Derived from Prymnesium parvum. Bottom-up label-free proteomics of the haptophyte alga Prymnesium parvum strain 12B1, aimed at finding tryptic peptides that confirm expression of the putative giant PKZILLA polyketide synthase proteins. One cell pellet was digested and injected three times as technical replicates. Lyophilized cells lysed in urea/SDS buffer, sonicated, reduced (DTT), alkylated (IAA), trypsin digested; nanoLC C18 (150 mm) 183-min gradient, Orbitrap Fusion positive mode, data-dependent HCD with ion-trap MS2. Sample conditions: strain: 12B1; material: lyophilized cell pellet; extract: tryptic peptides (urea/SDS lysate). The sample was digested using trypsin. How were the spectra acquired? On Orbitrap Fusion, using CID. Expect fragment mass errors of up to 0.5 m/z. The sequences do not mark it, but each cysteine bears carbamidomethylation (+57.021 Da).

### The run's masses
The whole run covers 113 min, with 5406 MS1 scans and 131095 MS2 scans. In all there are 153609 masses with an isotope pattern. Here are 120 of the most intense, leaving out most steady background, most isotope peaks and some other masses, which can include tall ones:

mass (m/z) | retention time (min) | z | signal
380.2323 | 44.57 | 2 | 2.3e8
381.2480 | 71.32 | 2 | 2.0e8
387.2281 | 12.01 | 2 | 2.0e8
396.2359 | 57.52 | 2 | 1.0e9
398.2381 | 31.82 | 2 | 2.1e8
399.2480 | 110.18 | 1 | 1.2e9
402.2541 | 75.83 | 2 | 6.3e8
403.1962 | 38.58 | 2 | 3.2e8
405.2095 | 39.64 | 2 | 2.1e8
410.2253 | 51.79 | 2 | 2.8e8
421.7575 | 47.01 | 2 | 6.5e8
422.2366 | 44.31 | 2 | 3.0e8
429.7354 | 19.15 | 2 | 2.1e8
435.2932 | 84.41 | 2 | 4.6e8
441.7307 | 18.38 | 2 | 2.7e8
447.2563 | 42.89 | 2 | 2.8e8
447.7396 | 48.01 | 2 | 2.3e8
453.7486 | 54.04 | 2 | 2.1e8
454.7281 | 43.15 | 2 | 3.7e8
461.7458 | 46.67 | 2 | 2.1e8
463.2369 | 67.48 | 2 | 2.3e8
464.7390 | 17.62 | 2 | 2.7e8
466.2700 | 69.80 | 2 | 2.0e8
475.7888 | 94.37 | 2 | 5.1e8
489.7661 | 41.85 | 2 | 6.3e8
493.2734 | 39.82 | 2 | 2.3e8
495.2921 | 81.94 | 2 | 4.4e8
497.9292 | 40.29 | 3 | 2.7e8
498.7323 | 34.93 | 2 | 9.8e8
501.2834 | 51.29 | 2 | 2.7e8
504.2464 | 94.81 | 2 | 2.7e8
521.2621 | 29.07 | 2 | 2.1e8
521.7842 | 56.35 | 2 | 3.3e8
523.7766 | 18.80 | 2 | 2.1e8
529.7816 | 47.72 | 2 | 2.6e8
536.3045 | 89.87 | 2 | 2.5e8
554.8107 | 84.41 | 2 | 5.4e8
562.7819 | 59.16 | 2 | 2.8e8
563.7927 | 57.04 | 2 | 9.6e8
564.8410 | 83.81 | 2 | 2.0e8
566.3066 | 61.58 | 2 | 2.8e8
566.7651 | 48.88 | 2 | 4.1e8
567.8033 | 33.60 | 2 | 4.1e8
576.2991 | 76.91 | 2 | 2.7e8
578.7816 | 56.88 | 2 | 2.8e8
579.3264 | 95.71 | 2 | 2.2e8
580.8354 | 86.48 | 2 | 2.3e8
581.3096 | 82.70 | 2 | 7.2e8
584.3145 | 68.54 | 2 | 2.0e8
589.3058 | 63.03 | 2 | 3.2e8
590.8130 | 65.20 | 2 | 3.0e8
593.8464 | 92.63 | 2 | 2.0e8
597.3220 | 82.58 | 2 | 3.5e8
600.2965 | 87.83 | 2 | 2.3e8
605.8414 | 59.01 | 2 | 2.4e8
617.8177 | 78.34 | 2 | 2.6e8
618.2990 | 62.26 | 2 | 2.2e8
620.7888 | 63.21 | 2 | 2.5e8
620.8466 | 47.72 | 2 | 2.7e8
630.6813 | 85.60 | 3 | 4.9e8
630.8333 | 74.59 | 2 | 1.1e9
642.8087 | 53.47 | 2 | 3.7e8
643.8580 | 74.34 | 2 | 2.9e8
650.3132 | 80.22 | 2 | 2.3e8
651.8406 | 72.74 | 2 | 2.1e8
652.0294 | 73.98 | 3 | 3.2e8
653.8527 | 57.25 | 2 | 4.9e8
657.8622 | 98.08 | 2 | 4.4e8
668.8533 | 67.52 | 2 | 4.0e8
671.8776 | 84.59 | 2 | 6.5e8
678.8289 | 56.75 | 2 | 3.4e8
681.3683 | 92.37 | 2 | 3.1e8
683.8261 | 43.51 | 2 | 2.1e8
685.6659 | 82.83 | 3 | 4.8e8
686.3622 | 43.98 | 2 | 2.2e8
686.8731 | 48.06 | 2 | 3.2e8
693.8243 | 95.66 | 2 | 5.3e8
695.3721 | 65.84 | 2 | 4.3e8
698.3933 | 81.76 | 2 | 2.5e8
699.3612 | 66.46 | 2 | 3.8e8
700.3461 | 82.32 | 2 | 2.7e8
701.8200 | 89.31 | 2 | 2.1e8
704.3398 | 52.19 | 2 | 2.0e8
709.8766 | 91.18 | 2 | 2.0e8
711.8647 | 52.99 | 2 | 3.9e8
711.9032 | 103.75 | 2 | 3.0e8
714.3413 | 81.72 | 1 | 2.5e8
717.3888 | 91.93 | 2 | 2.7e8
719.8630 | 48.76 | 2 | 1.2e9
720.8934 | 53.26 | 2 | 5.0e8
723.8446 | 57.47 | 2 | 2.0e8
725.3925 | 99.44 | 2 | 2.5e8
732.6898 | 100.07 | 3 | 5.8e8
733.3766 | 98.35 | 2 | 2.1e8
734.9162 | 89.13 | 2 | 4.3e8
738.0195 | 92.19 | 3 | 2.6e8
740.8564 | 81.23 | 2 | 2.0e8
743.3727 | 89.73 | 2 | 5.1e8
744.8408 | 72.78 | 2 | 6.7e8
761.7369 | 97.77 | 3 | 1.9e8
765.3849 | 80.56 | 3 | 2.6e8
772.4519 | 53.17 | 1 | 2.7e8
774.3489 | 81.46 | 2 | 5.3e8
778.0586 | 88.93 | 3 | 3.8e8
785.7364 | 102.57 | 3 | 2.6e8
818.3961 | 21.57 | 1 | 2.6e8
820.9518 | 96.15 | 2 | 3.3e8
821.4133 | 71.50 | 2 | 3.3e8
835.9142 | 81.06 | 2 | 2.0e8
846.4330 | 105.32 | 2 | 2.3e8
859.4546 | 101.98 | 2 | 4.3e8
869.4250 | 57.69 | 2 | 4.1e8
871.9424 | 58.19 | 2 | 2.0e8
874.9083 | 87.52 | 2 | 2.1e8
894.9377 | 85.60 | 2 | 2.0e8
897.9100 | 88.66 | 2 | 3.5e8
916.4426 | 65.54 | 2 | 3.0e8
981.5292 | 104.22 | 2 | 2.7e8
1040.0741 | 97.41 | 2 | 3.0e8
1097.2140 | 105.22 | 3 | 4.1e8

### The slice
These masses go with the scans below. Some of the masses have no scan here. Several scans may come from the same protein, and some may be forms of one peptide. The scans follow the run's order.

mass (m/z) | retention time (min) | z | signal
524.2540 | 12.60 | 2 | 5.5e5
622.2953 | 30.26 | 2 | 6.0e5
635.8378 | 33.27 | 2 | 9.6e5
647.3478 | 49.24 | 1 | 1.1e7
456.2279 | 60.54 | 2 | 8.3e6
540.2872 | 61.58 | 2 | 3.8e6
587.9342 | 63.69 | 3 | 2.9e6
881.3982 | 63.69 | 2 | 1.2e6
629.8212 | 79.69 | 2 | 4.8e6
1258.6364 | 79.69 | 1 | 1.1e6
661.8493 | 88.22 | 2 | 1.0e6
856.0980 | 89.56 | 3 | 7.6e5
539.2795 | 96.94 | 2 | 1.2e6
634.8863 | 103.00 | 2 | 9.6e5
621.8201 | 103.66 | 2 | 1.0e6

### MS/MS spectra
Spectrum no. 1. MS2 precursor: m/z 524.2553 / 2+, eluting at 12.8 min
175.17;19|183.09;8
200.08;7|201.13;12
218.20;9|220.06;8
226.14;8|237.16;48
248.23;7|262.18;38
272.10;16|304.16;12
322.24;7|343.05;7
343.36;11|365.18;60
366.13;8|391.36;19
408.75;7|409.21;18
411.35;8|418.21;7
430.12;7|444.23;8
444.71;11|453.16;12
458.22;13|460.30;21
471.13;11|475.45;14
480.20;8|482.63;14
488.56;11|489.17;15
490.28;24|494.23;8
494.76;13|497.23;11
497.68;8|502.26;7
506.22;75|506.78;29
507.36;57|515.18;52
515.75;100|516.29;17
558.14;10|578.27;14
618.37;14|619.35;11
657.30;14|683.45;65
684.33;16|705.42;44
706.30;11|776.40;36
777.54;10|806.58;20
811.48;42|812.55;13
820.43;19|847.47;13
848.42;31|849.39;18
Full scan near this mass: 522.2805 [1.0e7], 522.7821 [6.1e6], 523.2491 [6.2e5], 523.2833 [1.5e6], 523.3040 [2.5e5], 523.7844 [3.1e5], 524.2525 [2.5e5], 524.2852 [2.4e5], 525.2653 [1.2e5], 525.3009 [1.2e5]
Labelled peaks: 175.17 = y1, 262.18 = y2, 272.10 = b3, 343.05 = b4, 391.36 = y3, 430.12 = b5, 444.23 = y8-H2O 2+, 490.28 = y4, 515.75 = precursor-H2O 2+, 618.37 = y5, 657.30 = b7, 705.42 = y6, 706.30 = y6 isotope, 776.40 = y7, 777.54 = y7 isotope
Assignment: AAEASQVESR
Chance of being right: 0.99
Source protein: Phosphoinositide phospholipase C (AB1Y20_015212, A0AB34K031)

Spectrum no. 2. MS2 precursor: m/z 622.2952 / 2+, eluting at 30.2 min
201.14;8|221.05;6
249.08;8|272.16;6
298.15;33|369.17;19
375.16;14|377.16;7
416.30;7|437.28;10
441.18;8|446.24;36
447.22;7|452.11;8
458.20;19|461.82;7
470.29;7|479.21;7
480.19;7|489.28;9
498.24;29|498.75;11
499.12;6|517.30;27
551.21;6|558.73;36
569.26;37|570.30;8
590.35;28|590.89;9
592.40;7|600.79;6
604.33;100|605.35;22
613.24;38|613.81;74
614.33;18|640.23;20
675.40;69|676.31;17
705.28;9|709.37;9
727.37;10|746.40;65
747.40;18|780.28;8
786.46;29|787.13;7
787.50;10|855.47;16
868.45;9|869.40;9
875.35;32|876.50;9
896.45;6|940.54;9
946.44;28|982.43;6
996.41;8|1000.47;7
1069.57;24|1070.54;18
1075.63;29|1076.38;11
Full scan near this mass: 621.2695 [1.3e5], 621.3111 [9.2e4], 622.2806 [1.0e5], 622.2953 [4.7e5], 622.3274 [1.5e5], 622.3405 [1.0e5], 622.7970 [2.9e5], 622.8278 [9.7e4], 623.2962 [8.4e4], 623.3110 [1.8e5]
Labelled peaks: 298.15 = b3, 369.17 = b4, 375.16 = y3, 446.24 = y4, 447.22 = y4 isotope, 470.29 = a5, 498.24 = b5, 517.30 = y5, 551.21 = b6-H2O, 569.26 = b6, 570.30 = b6 isotope, 604.33 = y6, 605.35 = y6 isotope, 613.24 = precursor-H2O 2+, 640.23 = b7, 675.40 = y7, 676.31 = y7 isotope, 709.37 = b8-H2O, 727.37 = b8, 746.40 = y8, 747.40 = y8 isotope, 780.28 = b9-H2O, 869.40 = b10, 875.35 = y9, 876.50 = y9 isotope, 940.54 = b11, 946.44 = y10, 1069.57 = b12, 1070.54 = b12 isotope, 1075.63 = y11
Assignment: PAEAEAASAAAER
Chance of being right: 0.90
Source protein: Plus3 domain-containing protein (AB1Y20_003539, A0AB34J7F7)

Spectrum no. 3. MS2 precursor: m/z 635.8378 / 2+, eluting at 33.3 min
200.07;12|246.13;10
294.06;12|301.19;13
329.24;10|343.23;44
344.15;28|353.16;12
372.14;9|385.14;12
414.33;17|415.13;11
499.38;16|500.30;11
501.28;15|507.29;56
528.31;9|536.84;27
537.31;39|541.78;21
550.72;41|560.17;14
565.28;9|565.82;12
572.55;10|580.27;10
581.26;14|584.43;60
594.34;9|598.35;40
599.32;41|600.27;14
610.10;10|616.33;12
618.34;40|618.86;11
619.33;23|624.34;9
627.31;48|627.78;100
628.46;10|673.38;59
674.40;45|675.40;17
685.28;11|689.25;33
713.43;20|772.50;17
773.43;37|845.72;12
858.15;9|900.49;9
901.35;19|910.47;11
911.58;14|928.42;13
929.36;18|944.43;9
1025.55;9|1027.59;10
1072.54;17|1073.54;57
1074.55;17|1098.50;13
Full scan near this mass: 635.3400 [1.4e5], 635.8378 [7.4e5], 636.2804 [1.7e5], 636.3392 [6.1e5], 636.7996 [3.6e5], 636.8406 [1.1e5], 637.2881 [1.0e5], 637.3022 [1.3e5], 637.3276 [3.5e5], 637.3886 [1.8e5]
Labelled peaks: 246.13 = y2, 343.23 = y3, 353.16 = b4-H2O, 414.33 = y4, 499.38 = b5, 501.28 = y5, 536.84 = y11 2+, 580.27 = b6-H2O, 581.26 = b6-NH3, 598.35 = b6, 599.32 = y6-NH3, 600.27 = y6-NH3 isotope, 616.33 = y6, 673.38 = y7, 772.50 = y8, 900.49 = y9, 910.47 = b10-H2O, 928.42 = b10, 1025.55 = b11, 1072.54 = y11
Assignment: VVTAQVGDSAPAR
Chance of being right: 0.99
Source protein: Phosphoinositide phospholipase C (AB1Y20_015212, A0AB34K031)

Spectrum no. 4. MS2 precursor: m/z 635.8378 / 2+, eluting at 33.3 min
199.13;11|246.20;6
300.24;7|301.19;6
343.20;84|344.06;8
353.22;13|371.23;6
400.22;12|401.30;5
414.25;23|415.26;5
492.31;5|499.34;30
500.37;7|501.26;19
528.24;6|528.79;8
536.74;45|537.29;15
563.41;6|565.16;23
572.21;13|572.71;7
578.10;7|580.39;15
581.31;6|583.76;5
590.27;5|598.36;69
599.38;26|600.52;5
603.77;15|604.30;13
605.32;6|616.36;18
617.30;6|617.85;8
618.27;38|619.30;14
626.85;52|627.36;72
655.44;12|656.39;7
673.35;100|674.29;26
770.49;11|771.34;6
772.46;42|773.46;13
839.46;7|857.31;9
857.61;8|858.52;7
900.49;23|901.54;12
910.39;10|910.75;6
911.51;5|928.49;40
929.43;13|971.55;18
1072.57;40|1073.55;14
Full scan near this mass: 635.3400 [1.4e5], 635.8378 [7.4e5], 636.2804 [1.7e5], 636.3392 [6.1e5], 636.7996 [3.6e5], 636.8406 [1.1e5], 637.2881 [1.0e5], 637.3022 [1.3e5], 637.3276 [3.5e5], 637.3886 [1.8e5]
The same precursor as scan 3 and at about the same time. The peaks in common include scan 3's y4, y5, y6, y7, y8, y9, y11 and y11 2+.
Labelled peaks: 199.13 = b2, 246.20 = y2, 300.24 = b3, 343.20 = y3, 353.22 = b4-H2O, 371.23 = b4, 414.25 = y4, 415.26 = y4 isotope, 499.34 = b5, 500.37 = b5 isotope, 501.26 = y5, 536.74 = y11 2+, 580.39 = b6-H2O, 598.36 = b6, 599.38 = b6 isotope, 616.36 = y6, 617.30 = y6 isotope, 626.85 = precursor-H2O 2+, 655.44 = b7, 673.35 = y7, 674.29 = y7 isotope, 770.49 = b8, 771.34 = b8 isotope, 772.46 = y8, 773.46 = y8 isotope, 839.46 = b9-H2O, 857.31 = b9, 900.49 = y9, 901.54 = y9 isotope, 910.39 = b10-H2O, 928.49 = b10, 929.43 = b10 isotope, 971.55 = y10, 1072.57 = y11, 1073.55 = y11 isotope
Assignment: VVTAQVGDSAPAR
Chance of being right: 0.99
Source protein: Phosphoinositide phospholipase C (AB1Y20_015212, A0AB34K031)

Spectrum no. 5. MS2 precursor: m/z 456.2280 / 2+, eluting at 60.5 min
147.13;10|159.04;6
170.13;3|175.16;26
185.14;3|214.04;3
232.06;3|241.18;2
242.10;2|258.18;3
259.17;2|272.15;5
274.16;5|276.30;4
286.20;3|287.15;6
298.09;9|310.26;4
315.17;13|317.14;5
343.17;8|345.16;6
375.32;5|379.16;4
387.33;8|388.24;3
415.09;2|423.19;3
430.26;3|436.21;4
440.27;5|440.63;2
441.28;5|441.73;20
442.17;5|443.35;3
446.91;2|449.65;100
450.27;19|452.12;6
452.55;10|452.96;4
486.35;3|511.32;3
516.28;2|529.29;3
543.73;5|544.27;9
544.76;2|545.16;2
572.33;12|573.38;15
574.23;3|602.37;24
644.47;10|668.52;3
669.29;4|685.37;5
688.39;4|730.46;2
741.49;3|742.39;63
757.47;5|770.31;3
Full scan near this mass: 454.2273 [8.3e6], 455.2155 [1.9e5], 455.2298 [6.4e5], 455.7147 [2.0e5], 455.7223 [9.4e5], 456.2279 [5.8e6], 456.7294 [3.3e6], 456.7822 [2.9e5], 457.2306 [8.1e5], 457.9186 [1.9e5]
Labelled peaks: nothing assigned
Assignment: unassigned

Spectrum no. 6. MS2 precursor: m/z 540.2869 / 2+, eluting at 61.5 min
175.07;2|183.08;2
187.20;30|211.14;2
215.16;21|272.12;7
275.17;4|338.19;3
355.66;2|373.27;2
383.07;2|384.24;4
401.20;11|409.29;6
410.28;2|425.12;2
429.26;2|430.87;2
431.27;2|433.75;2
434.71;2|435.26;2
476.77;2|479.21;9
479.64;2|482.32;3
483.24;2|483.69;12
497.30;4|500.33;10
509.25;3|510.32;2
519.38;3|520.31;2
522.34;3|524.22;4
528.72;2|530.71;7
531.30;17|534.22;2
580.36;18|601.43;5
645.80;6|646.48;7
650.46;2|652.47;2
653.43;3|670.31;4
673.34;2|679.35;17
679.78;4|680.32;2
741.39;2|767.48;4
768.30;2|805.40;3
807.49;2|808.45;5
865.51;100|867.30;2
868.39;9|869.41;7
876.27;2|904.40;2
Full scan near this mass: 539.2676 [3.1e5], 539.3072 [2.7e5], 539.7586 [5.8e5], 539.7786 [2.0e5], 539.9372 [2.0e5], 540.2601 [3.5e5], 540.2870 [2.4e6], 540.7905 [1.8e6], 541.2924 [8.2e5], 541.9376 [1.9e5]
Labelled peaks: 187.20 = a2, 215.16 = b2, 272.12 = b3, 275.17 = y3, 401.20 = b4, 479.21 = y5, 482.32 = b5-H2O, 500.33 = b5, 531.30 = precursor-H2O 2+, 580.36 = y6, 601.43 = b6, 679.35 = y7, 805.40 = b8, 808.45 = y8, 865.51 = y9
Assignment: TLGEVTGFAGK
Chance of being right: 0.99
Source protein: Uncharacterized protein (AB1Y20_017514, A0AB34JNM5)

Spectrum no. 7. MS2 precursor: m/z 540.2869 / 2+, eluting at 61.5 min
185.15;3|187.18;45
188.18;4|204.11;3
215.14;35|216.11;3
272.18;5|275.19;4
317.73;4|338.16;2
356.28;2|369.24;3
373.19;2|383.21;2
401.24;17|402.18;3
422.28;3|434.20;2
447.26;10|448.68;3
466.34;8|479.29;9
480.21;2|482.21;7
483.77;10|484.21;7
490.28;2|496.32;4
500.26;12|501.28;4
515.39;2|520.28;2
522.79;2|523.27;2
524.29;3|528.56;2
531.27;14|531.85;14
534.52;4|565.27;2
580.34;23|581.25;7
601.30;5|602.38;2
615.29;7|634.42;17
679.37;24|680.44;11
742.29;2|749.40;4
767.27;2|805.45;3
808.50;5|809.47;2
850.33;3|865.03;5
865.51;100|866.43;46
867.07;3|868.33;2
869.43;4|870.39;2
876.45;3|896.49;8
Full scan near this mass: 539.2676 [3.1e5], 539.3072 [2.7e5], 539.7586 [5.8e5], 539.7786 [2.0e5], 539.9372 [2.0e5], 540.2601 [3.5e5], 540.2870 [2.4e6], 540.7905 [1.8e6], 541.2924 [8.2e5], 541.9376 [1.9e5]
Same precursor as scan 6 and at about the same time. Recurring here: that scan's b6, b8, y3, y5, y6, y7, y8 and y9.
Labelled peaks: 187.18 = a2, 204.11 = y2, 215.14 = b2, 272.18 = b3, 275.19 = y3, 373.19 = a4, 383.21 = b4-H2O, 401.24 = b4, 402.18 = b4 isotope, 422.28 = y4, 479.29 = y5, 480.21 = y5 isotope, 482.21 = b5-H2O, 500.26 = b5, 501.28 = b5 isotope, 531.27 = precursor-H2O 2+, 580.34 = y6, 581.25 = y6 isotope, 601.30 = b6, 602.38 = b6 isotope, 679.37 = y7, 680.44 = y7 isotope, 805.45 = b8, 808.50 = y8, 809.47 = y8 isotope, 865.51 = y9, 866.43 = y9 isotope, 876.45 = b9
Assignment: TLGEVTGFAGK
Chance of being right: 0.99
Source protein: Uncharacterized protein (AB1Y20_017514, A0AB34JNM5)

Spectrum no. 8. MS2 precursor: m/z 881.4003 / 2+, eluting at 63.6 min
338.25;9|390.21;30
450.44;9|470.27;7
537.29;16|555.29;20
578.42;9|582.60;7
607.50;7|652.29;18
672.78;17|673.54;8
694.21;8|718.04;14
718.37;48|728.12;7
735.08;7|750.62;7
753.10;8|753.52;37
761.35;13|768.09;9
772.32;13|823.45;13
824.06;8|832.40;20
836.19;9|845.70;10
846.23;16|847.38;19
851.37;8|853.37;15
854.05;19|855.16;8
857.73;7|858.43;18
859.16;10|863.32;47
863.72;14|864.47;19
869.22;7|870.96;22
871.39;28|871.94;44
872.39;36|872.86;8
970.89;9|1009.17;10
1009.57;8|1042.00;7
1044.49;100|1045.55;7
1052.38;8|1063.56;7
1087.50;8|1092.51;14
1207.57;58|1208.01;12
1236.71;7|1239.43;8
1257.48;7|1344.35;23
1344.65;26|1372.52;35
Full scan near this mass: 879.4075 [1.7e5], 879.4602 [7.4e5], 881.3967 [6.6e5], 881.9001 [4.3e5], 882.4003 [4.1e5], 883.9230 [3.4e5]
Labelled peaks: 390.21 = y3, 537.29 = b5-H2O, 555.29 = b5, 652.29 = y5, 672.78 = y10 2+, 718.37 = b6, 753.52 = y6, 772.32 = y12 2+, 853.37 = a7, 863.32 = b7-H2O, 871.94 = precursor-H2O 2+, 1009.57 = b8, 1044.49 = y8, 1045.55 = y8 isotope, 1092.51 = b9-H2O, 1207.57 = y9, 1239.43 = b10-H2O, 1257.48 = b10, 1344.65 = y10, 1372.52 = b11
Assignment: AFAQHYYQTFDTNR
Chance of being right: 0.99
Source protein: Nuclear transport factor 2 (AB1Y20_000913, A0AB34K9D5)

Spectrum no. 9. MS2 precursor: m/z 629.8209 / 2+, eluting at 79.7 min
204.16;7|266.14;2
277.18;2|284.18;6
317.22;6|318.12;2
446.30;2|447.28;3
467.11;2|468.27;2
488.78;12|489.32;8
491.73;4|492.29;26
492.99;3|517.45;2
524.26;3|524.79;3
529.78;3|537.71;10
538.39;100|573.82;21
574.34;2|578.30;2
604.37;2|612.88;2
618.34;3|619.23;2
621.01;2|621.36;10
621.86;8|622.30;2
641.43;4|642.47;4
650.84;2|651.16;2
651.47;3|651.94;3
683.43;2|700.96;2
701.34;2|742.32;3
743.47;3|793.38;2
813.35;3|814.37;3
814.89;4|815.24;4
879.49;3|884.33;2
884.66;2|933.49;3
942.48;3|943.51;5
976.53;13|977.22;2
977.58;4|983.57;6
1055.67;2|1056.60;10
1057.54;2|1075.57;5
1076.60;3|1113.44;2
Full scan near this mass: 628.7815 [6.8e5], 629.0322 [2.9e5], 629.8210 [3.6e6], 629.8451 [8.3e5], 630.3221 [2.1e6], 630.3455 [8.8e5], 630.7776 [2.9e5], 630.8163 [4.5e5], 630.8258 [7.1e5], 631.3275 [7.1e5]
Labelled peaks: 204.16 = y2, 317.22 = y3, 446.30 = y4, 517.45 = y5, 537.71 = y10 2+, 578.30 = b6-NH3, 742.32 = b7, 813.35 = b8, 942.48 = b9, 1055.67 = b10, 1056.60 = y10-H2O
Assignment: (+42.01)-AAPNAQFAEIGK
Chance of being right: 0.99
Source protein: Nuclear transport factor 2 (AB1Y20_000913, A0AB34K9D5)

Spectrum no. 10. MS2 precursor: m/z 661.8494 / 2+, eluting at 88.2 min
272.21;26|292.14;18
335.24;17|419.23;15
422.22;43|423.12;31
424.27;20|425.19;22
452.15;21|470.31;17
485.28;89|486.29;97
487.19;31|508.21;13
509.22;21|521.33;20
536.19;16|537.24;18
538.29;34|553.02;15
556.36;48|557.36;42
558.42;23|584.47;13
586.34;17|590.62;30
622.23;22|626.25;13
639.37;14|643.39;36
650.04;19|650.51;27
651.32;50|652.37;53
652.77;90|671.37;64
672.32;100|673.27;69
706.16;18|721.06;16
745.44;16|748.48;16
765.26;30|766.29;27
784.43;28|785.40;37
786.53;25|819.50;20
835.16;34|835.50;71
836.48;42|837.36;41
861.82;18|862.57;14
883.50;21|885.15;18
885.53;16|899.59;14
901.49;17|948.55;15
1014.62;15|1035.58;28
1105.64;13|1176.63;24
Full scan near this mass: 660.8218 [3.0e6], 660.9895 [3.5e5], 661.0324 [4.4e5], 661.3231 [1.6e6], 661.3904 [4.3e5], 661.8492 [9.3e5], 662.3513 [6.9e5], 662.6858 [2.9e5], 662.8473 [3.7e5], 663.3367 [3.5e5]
Labelled peaks: 335.24 = y3, 422.22 = y4, 470.31 = b5-H2O, 521.33 = y5, 652.77 = precursor-H2O 2+, 748.48 = y7, 784.43 = b8-H2O, 835.50 = y8, 836.48 = y8 isotope, 883.50 = b9-H2O, 901.49 = b9, 948.55 = y9, 1035.58 = y10, 1176.63 = b12
Assignment: SSLSLSQVVSGMK
Chance of being right: 0.99
Source protein: Bestrophin homolog (AB1Y20_010228, A0AB34K3V9)

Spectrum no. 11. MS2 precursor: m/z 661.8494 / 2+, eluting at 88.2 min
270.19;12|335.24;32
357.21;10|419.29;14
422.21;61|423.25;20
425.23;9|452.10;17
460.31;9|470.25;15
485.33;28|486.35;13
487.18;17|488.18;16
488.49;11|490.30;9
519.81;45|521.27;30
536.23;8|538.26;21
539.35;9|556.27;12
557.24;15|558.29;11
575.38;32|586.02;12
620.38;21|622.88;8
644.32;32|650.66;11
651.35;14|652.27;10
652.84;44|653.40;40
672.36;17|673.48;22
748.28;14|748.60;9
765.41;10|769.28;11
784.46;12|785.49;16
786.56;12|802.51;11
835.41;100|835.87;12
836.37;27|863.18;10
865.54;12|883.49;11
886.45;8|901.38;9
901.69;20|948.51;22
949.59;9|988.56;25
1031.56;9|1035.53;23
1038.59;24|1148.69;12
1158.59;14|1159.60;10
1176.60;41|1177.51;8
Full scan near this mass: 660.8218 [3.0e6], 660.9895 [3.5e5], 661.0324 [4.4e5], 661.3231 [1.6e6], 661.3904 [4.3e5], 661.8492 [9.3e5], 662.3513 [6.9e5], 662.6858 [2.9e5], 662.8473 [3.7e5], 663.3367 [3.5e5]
The same precursor as scan 10 and at about the same time. Shared peaks include that scan's b12, y3, y4, y5, y7, y8, y9 and y10.
Labelled peaks: 270.19 = b3-H2O, 335.24 = y3, 357.21 = b4-H2O, 422.21 = y4, 423.25 = y4 isotope, 460.31 = a5, 470.25 = b5-H2O, 521.27 = y5, 557.24 = b6-H2O, 575.38 = b6, 620.38 = y6, 652.84 = precursor-H2O 2+, 748.28 = y7, 784.46 = b8-H2O, 785.49 = b8-NH3, 802.51 = b8, 835.41 = y8, 883.49 = b9-H2O, 948.51 = y9, 949.59 = y9 isotope, 988.56 = b10, 1035.53 = y10, 1148.69 = y11, 1158.59 = b12-H2O, 1176.60 = b12, 1177.51 = b12 isotope
Assignment: SSLSLSQVVSGMK
Chance of being right: 0.99
Source protein: Bestrophin homolog (AB1Y20_010228, A0AB34K3V9)

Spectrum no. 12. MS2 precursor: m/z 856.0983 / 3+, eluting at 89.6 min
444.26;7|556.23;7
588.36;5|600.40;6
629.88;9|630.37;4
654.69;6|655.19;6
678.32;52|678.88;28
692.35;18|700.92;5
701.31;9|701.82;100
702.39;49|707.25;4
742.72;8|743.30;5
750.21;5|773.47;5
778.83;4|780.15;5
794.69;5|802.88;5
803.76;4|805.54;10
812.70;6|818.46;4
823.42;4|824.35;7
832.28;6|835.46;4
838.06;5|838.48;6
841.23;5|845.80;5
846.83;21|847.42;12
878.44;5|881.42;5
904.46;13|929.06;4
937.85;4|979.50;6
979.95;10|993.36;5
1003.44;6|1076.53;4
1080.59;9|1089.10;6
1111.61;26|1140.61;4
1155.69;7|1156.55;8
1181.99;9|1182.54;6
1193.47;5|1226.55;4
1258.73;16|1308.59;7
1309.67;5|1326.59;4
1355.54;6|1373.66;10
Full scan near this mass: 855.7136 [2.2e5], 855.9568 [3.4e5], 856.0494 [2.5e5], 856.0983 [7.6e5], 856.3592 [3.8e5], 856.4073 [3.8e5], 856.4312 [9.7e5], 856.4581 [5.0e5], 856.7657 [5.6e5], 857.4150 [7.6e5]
Labelled peaks: 629.88 = y12 2+, 678.32 = y13-H2O 2+, 692.35 = y6, 805.54 = y7, 881.42 = b18 2+, 904.46 = y8, 1076.53 = b11-H2O, 1181.99 = b23 2+, 1258.73 = y12, 1308.59 = b13, 1309.67 = b13 isotope, 1373.66 = y13
Assignment: QAHNSLGEGVTVDPSAVVLNCTIGK
Chance of being right: 0.90
Source protein: Uncharacterized protein (AB1Y20_017514, A0AB34JNM5)

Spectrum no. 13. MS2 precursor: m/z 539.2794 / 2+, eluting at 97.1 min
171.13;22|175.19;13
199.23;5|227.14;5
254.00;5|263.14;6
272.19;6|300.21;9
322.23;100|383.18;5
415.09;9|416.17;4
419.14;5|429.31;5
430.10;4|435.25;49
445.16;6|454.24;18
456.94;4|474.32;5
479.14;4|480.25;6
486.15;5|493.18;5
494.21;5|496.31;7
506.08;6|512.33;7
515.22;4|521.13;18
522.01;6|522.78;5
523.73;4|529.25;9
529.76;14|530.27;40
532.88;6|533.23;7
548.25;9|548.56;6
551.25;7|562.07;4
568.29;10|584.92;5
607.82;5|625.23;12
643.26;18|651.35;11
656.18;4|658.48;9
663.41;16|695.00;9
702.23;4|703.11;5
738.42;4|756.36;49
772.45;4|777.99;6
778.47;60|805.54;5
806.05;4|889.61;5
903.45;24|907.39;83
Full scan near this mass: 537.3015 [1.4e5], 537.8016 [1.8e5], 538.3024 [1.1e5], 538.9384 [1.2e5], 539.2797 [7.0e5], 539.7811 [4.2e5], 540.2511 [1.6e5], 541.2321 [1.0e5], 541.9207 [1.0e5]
Labelled peaks: 171.13 = b2, 175.19 = y1, 272.19 = a3, 300.21 = b3, 322.23 = y2, 415.09 = b4, 435.25 = y3, 454.24 = y7 2+, 530.27 = precursor-H2O 2+, 548.25 = y4, 625.23 = b6-H2O, 643.26 = b6, 663.41 = y5, 738.42 = b7-H2O, 756.36 = b7, 778.47 = y6, 903.45 = b8, 907.39 = y7
Assignment: GLEDDLLFR
Chance of being right: 0.99
Source protein: AAA+ ATPase domain-containing protein (AB1Y20_004711, A0AB34IYX4)

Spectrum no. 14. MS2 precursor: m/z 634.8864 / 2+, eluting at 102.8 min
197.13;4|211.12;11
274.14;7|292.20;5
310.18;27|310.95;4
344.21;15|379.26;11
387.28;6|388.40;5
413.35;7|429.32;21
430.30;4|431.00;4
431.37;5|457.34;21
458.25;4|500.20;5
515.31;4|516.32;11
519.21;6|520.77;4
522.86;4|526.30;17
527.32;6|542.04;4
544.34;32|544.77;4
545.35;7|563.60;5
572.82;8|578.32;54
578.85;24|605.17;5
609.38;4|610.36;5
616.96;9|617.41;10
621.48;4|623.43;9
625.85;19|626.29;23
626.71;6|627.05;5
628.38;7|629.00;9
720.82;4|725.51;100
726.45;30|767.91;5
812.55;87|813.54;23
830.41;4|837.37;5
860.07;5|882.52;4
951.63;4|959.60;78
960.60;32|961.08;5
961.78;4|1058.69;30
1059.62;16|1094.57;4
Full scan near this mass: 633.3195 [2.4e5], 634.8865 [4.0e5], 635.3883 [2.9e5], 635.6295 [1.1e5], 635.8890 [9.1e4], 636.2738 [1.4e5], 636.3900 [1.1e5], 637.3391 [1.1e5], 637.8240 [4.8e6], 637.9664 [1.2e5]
Labelled peaks: 211.12 = b2, 274.14 = y2, 292.20 = b3-H2O, 310.18 = b3, 387.28 = y3, 429.32 = a4, 457.34 = b4, 458.25 = b4 isotope, 516.32 = a5, 526.30 = b5-H2O, 544.34 = b5, 578.32 = y11 2+, 623.43 = b6-H2O, 625.85 = precursor-H2O 2+, 628.38 = y6, 725.51 = y7, 726.45 = y7 isotope, 812.55 = y8, 813.54 = y8 isotope, 882.52 = b9, 959.60 = y9, 960.60 = y9 isotope, 1058.69 = y10, 1059.62 = y10 isotope, 1094.57 = b11
Assignment: LPVFSPGAILVR
Chance of being right: 0.99
Source protein: Aspartate/glutamate/uridylate kinase domain-containing protein (AB1Y20_013915, A0AB34IEZ3)

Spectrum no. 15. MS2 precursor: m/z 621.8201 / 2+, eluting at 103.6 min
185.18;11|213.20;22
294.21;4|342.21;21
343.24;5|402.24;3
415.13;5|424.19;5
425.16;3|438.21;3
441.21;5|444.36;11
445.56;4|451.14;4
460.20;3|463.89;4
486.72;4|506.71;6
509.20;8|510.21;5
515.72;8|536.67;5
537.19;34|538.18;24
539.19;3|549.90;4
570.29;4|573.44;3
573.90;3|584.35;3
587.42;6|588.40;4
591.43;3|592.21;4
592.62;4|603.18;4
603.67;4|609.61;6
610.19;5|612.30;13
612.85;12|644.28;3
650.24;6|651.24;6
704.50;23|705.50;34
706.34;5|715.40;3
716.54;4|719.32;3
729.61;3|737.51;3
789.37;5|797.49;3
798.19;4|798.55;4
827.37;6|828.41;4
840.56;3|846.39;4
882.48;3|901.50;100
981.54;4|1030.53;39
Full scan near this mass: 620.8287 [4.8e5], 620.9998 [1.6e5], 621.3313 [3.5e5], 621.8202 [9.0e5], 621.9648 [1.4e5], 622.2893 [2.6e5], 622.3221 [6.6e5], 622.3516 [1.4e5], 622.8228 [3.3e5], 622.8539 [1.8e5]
Labelled peaks: 185.18 = a2, 213.20 = b2, 294.21 = y2, 342.21 = b3, 441.21 = y3, 515.72 = y8 2+, 570.29 = y4, 612.85 = precursor-H2O 2+, 901.50 = y7, 1030.53 = y8
Assignment: VLEPSFEFFK
Chance of being right: 0.98
Source protein: AAA+ ATPase domain-containing protein (AB1Y20_004711, A0AB34IYX4)

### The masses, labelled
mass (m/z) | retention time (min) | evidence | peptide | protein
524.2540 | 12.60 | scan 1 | AAEASQVESR | Phosphoinositide phospholipase C (A0AB34K031)
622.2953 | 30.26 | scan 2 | PAEAEAASAAAER | Plus3 domain-containing protein (A0AB34J7F7)
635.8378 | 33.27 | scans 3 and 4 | VVTAQVGDSAPAR | Phosphoinositide phospholipase C (A0AB34K031)
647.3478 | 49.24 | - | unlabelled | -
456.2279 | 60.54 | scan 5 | unlabelled | -
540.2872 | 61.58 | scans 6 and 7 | TLGEVTGFAGK | Uncharacterized protein (A0AB34JNM5)
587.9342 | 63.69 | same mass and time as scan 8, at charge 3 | AFAQHYYQTFDTNR | Nuclear transport factor 2 (A0AB34K9D5)
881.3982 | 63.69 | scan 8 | AFAQHYYQTFDTNR | Nuclear transport factor 2 (A0AB34K9D5)
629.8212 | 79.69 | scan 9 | (+42.01)-AAPNAQFAEIGK | Nuclear transport factor 2 (A0AB34K9D5)
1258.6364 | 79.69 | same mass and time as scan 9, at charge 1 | (+42.01)-AAPNAQFAEIGK | Nuclear transport factor 2 (A0AB34K9D5)
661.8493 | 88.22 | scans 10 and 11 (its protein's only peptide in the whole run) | SSLSLSQVVSGMK | Bestrophin homolog (A0AB34K3V9) (rests on one peptide)
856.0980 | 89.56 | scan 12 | QAHNSLGEGVTVDPSAVVLNCTIGK | Uncharacterized protein (A0AB34JNM5)
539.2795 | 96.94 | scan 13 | GLEDDLLFR | AAA+ ATPase domain-containing protein (A0AB34IYX4)
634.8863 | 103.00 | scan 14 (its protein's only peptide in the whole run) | LPVFSPGAILVR | Aspartate/glutamate/uridylate kinase domain-containing protein (A0AB34IEZ3) (rests on one peptide)
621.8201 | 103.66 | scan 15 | VLEPSFEFFK | AAA+ ATPase domain-containing protein (A0AB34IYX4)

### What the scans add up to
- Scans 1, 3 and 4: 2 peptides of Phosphoinositide phospholipase C (AB1Y20_015212, A0AB34K031). These scans cover residues 4-13 and 386-398 of its 1543 residues.
- Scans 6, 7 and 12: 2 peptides of Uncharacterized protein (AB1Y20_017514, A0AB34JNM5). These scans cover residues 43-53 and 393-417 of its 542 residues.
- Scans 8 and 9: 2 peptides of Nuclear transport factor 2 (AB1Y20_000913, A0AB34K9D5). These scans cover residues 2-27 of its 128 residues.
- Scans 13 and 15: 2 peptides of AAA+ ATPase domain-containing protein (AB1Y20_004711, A0AB34IYX4). These scans cover residues 3675-3683 and 4200-4209 of its 4553 residues.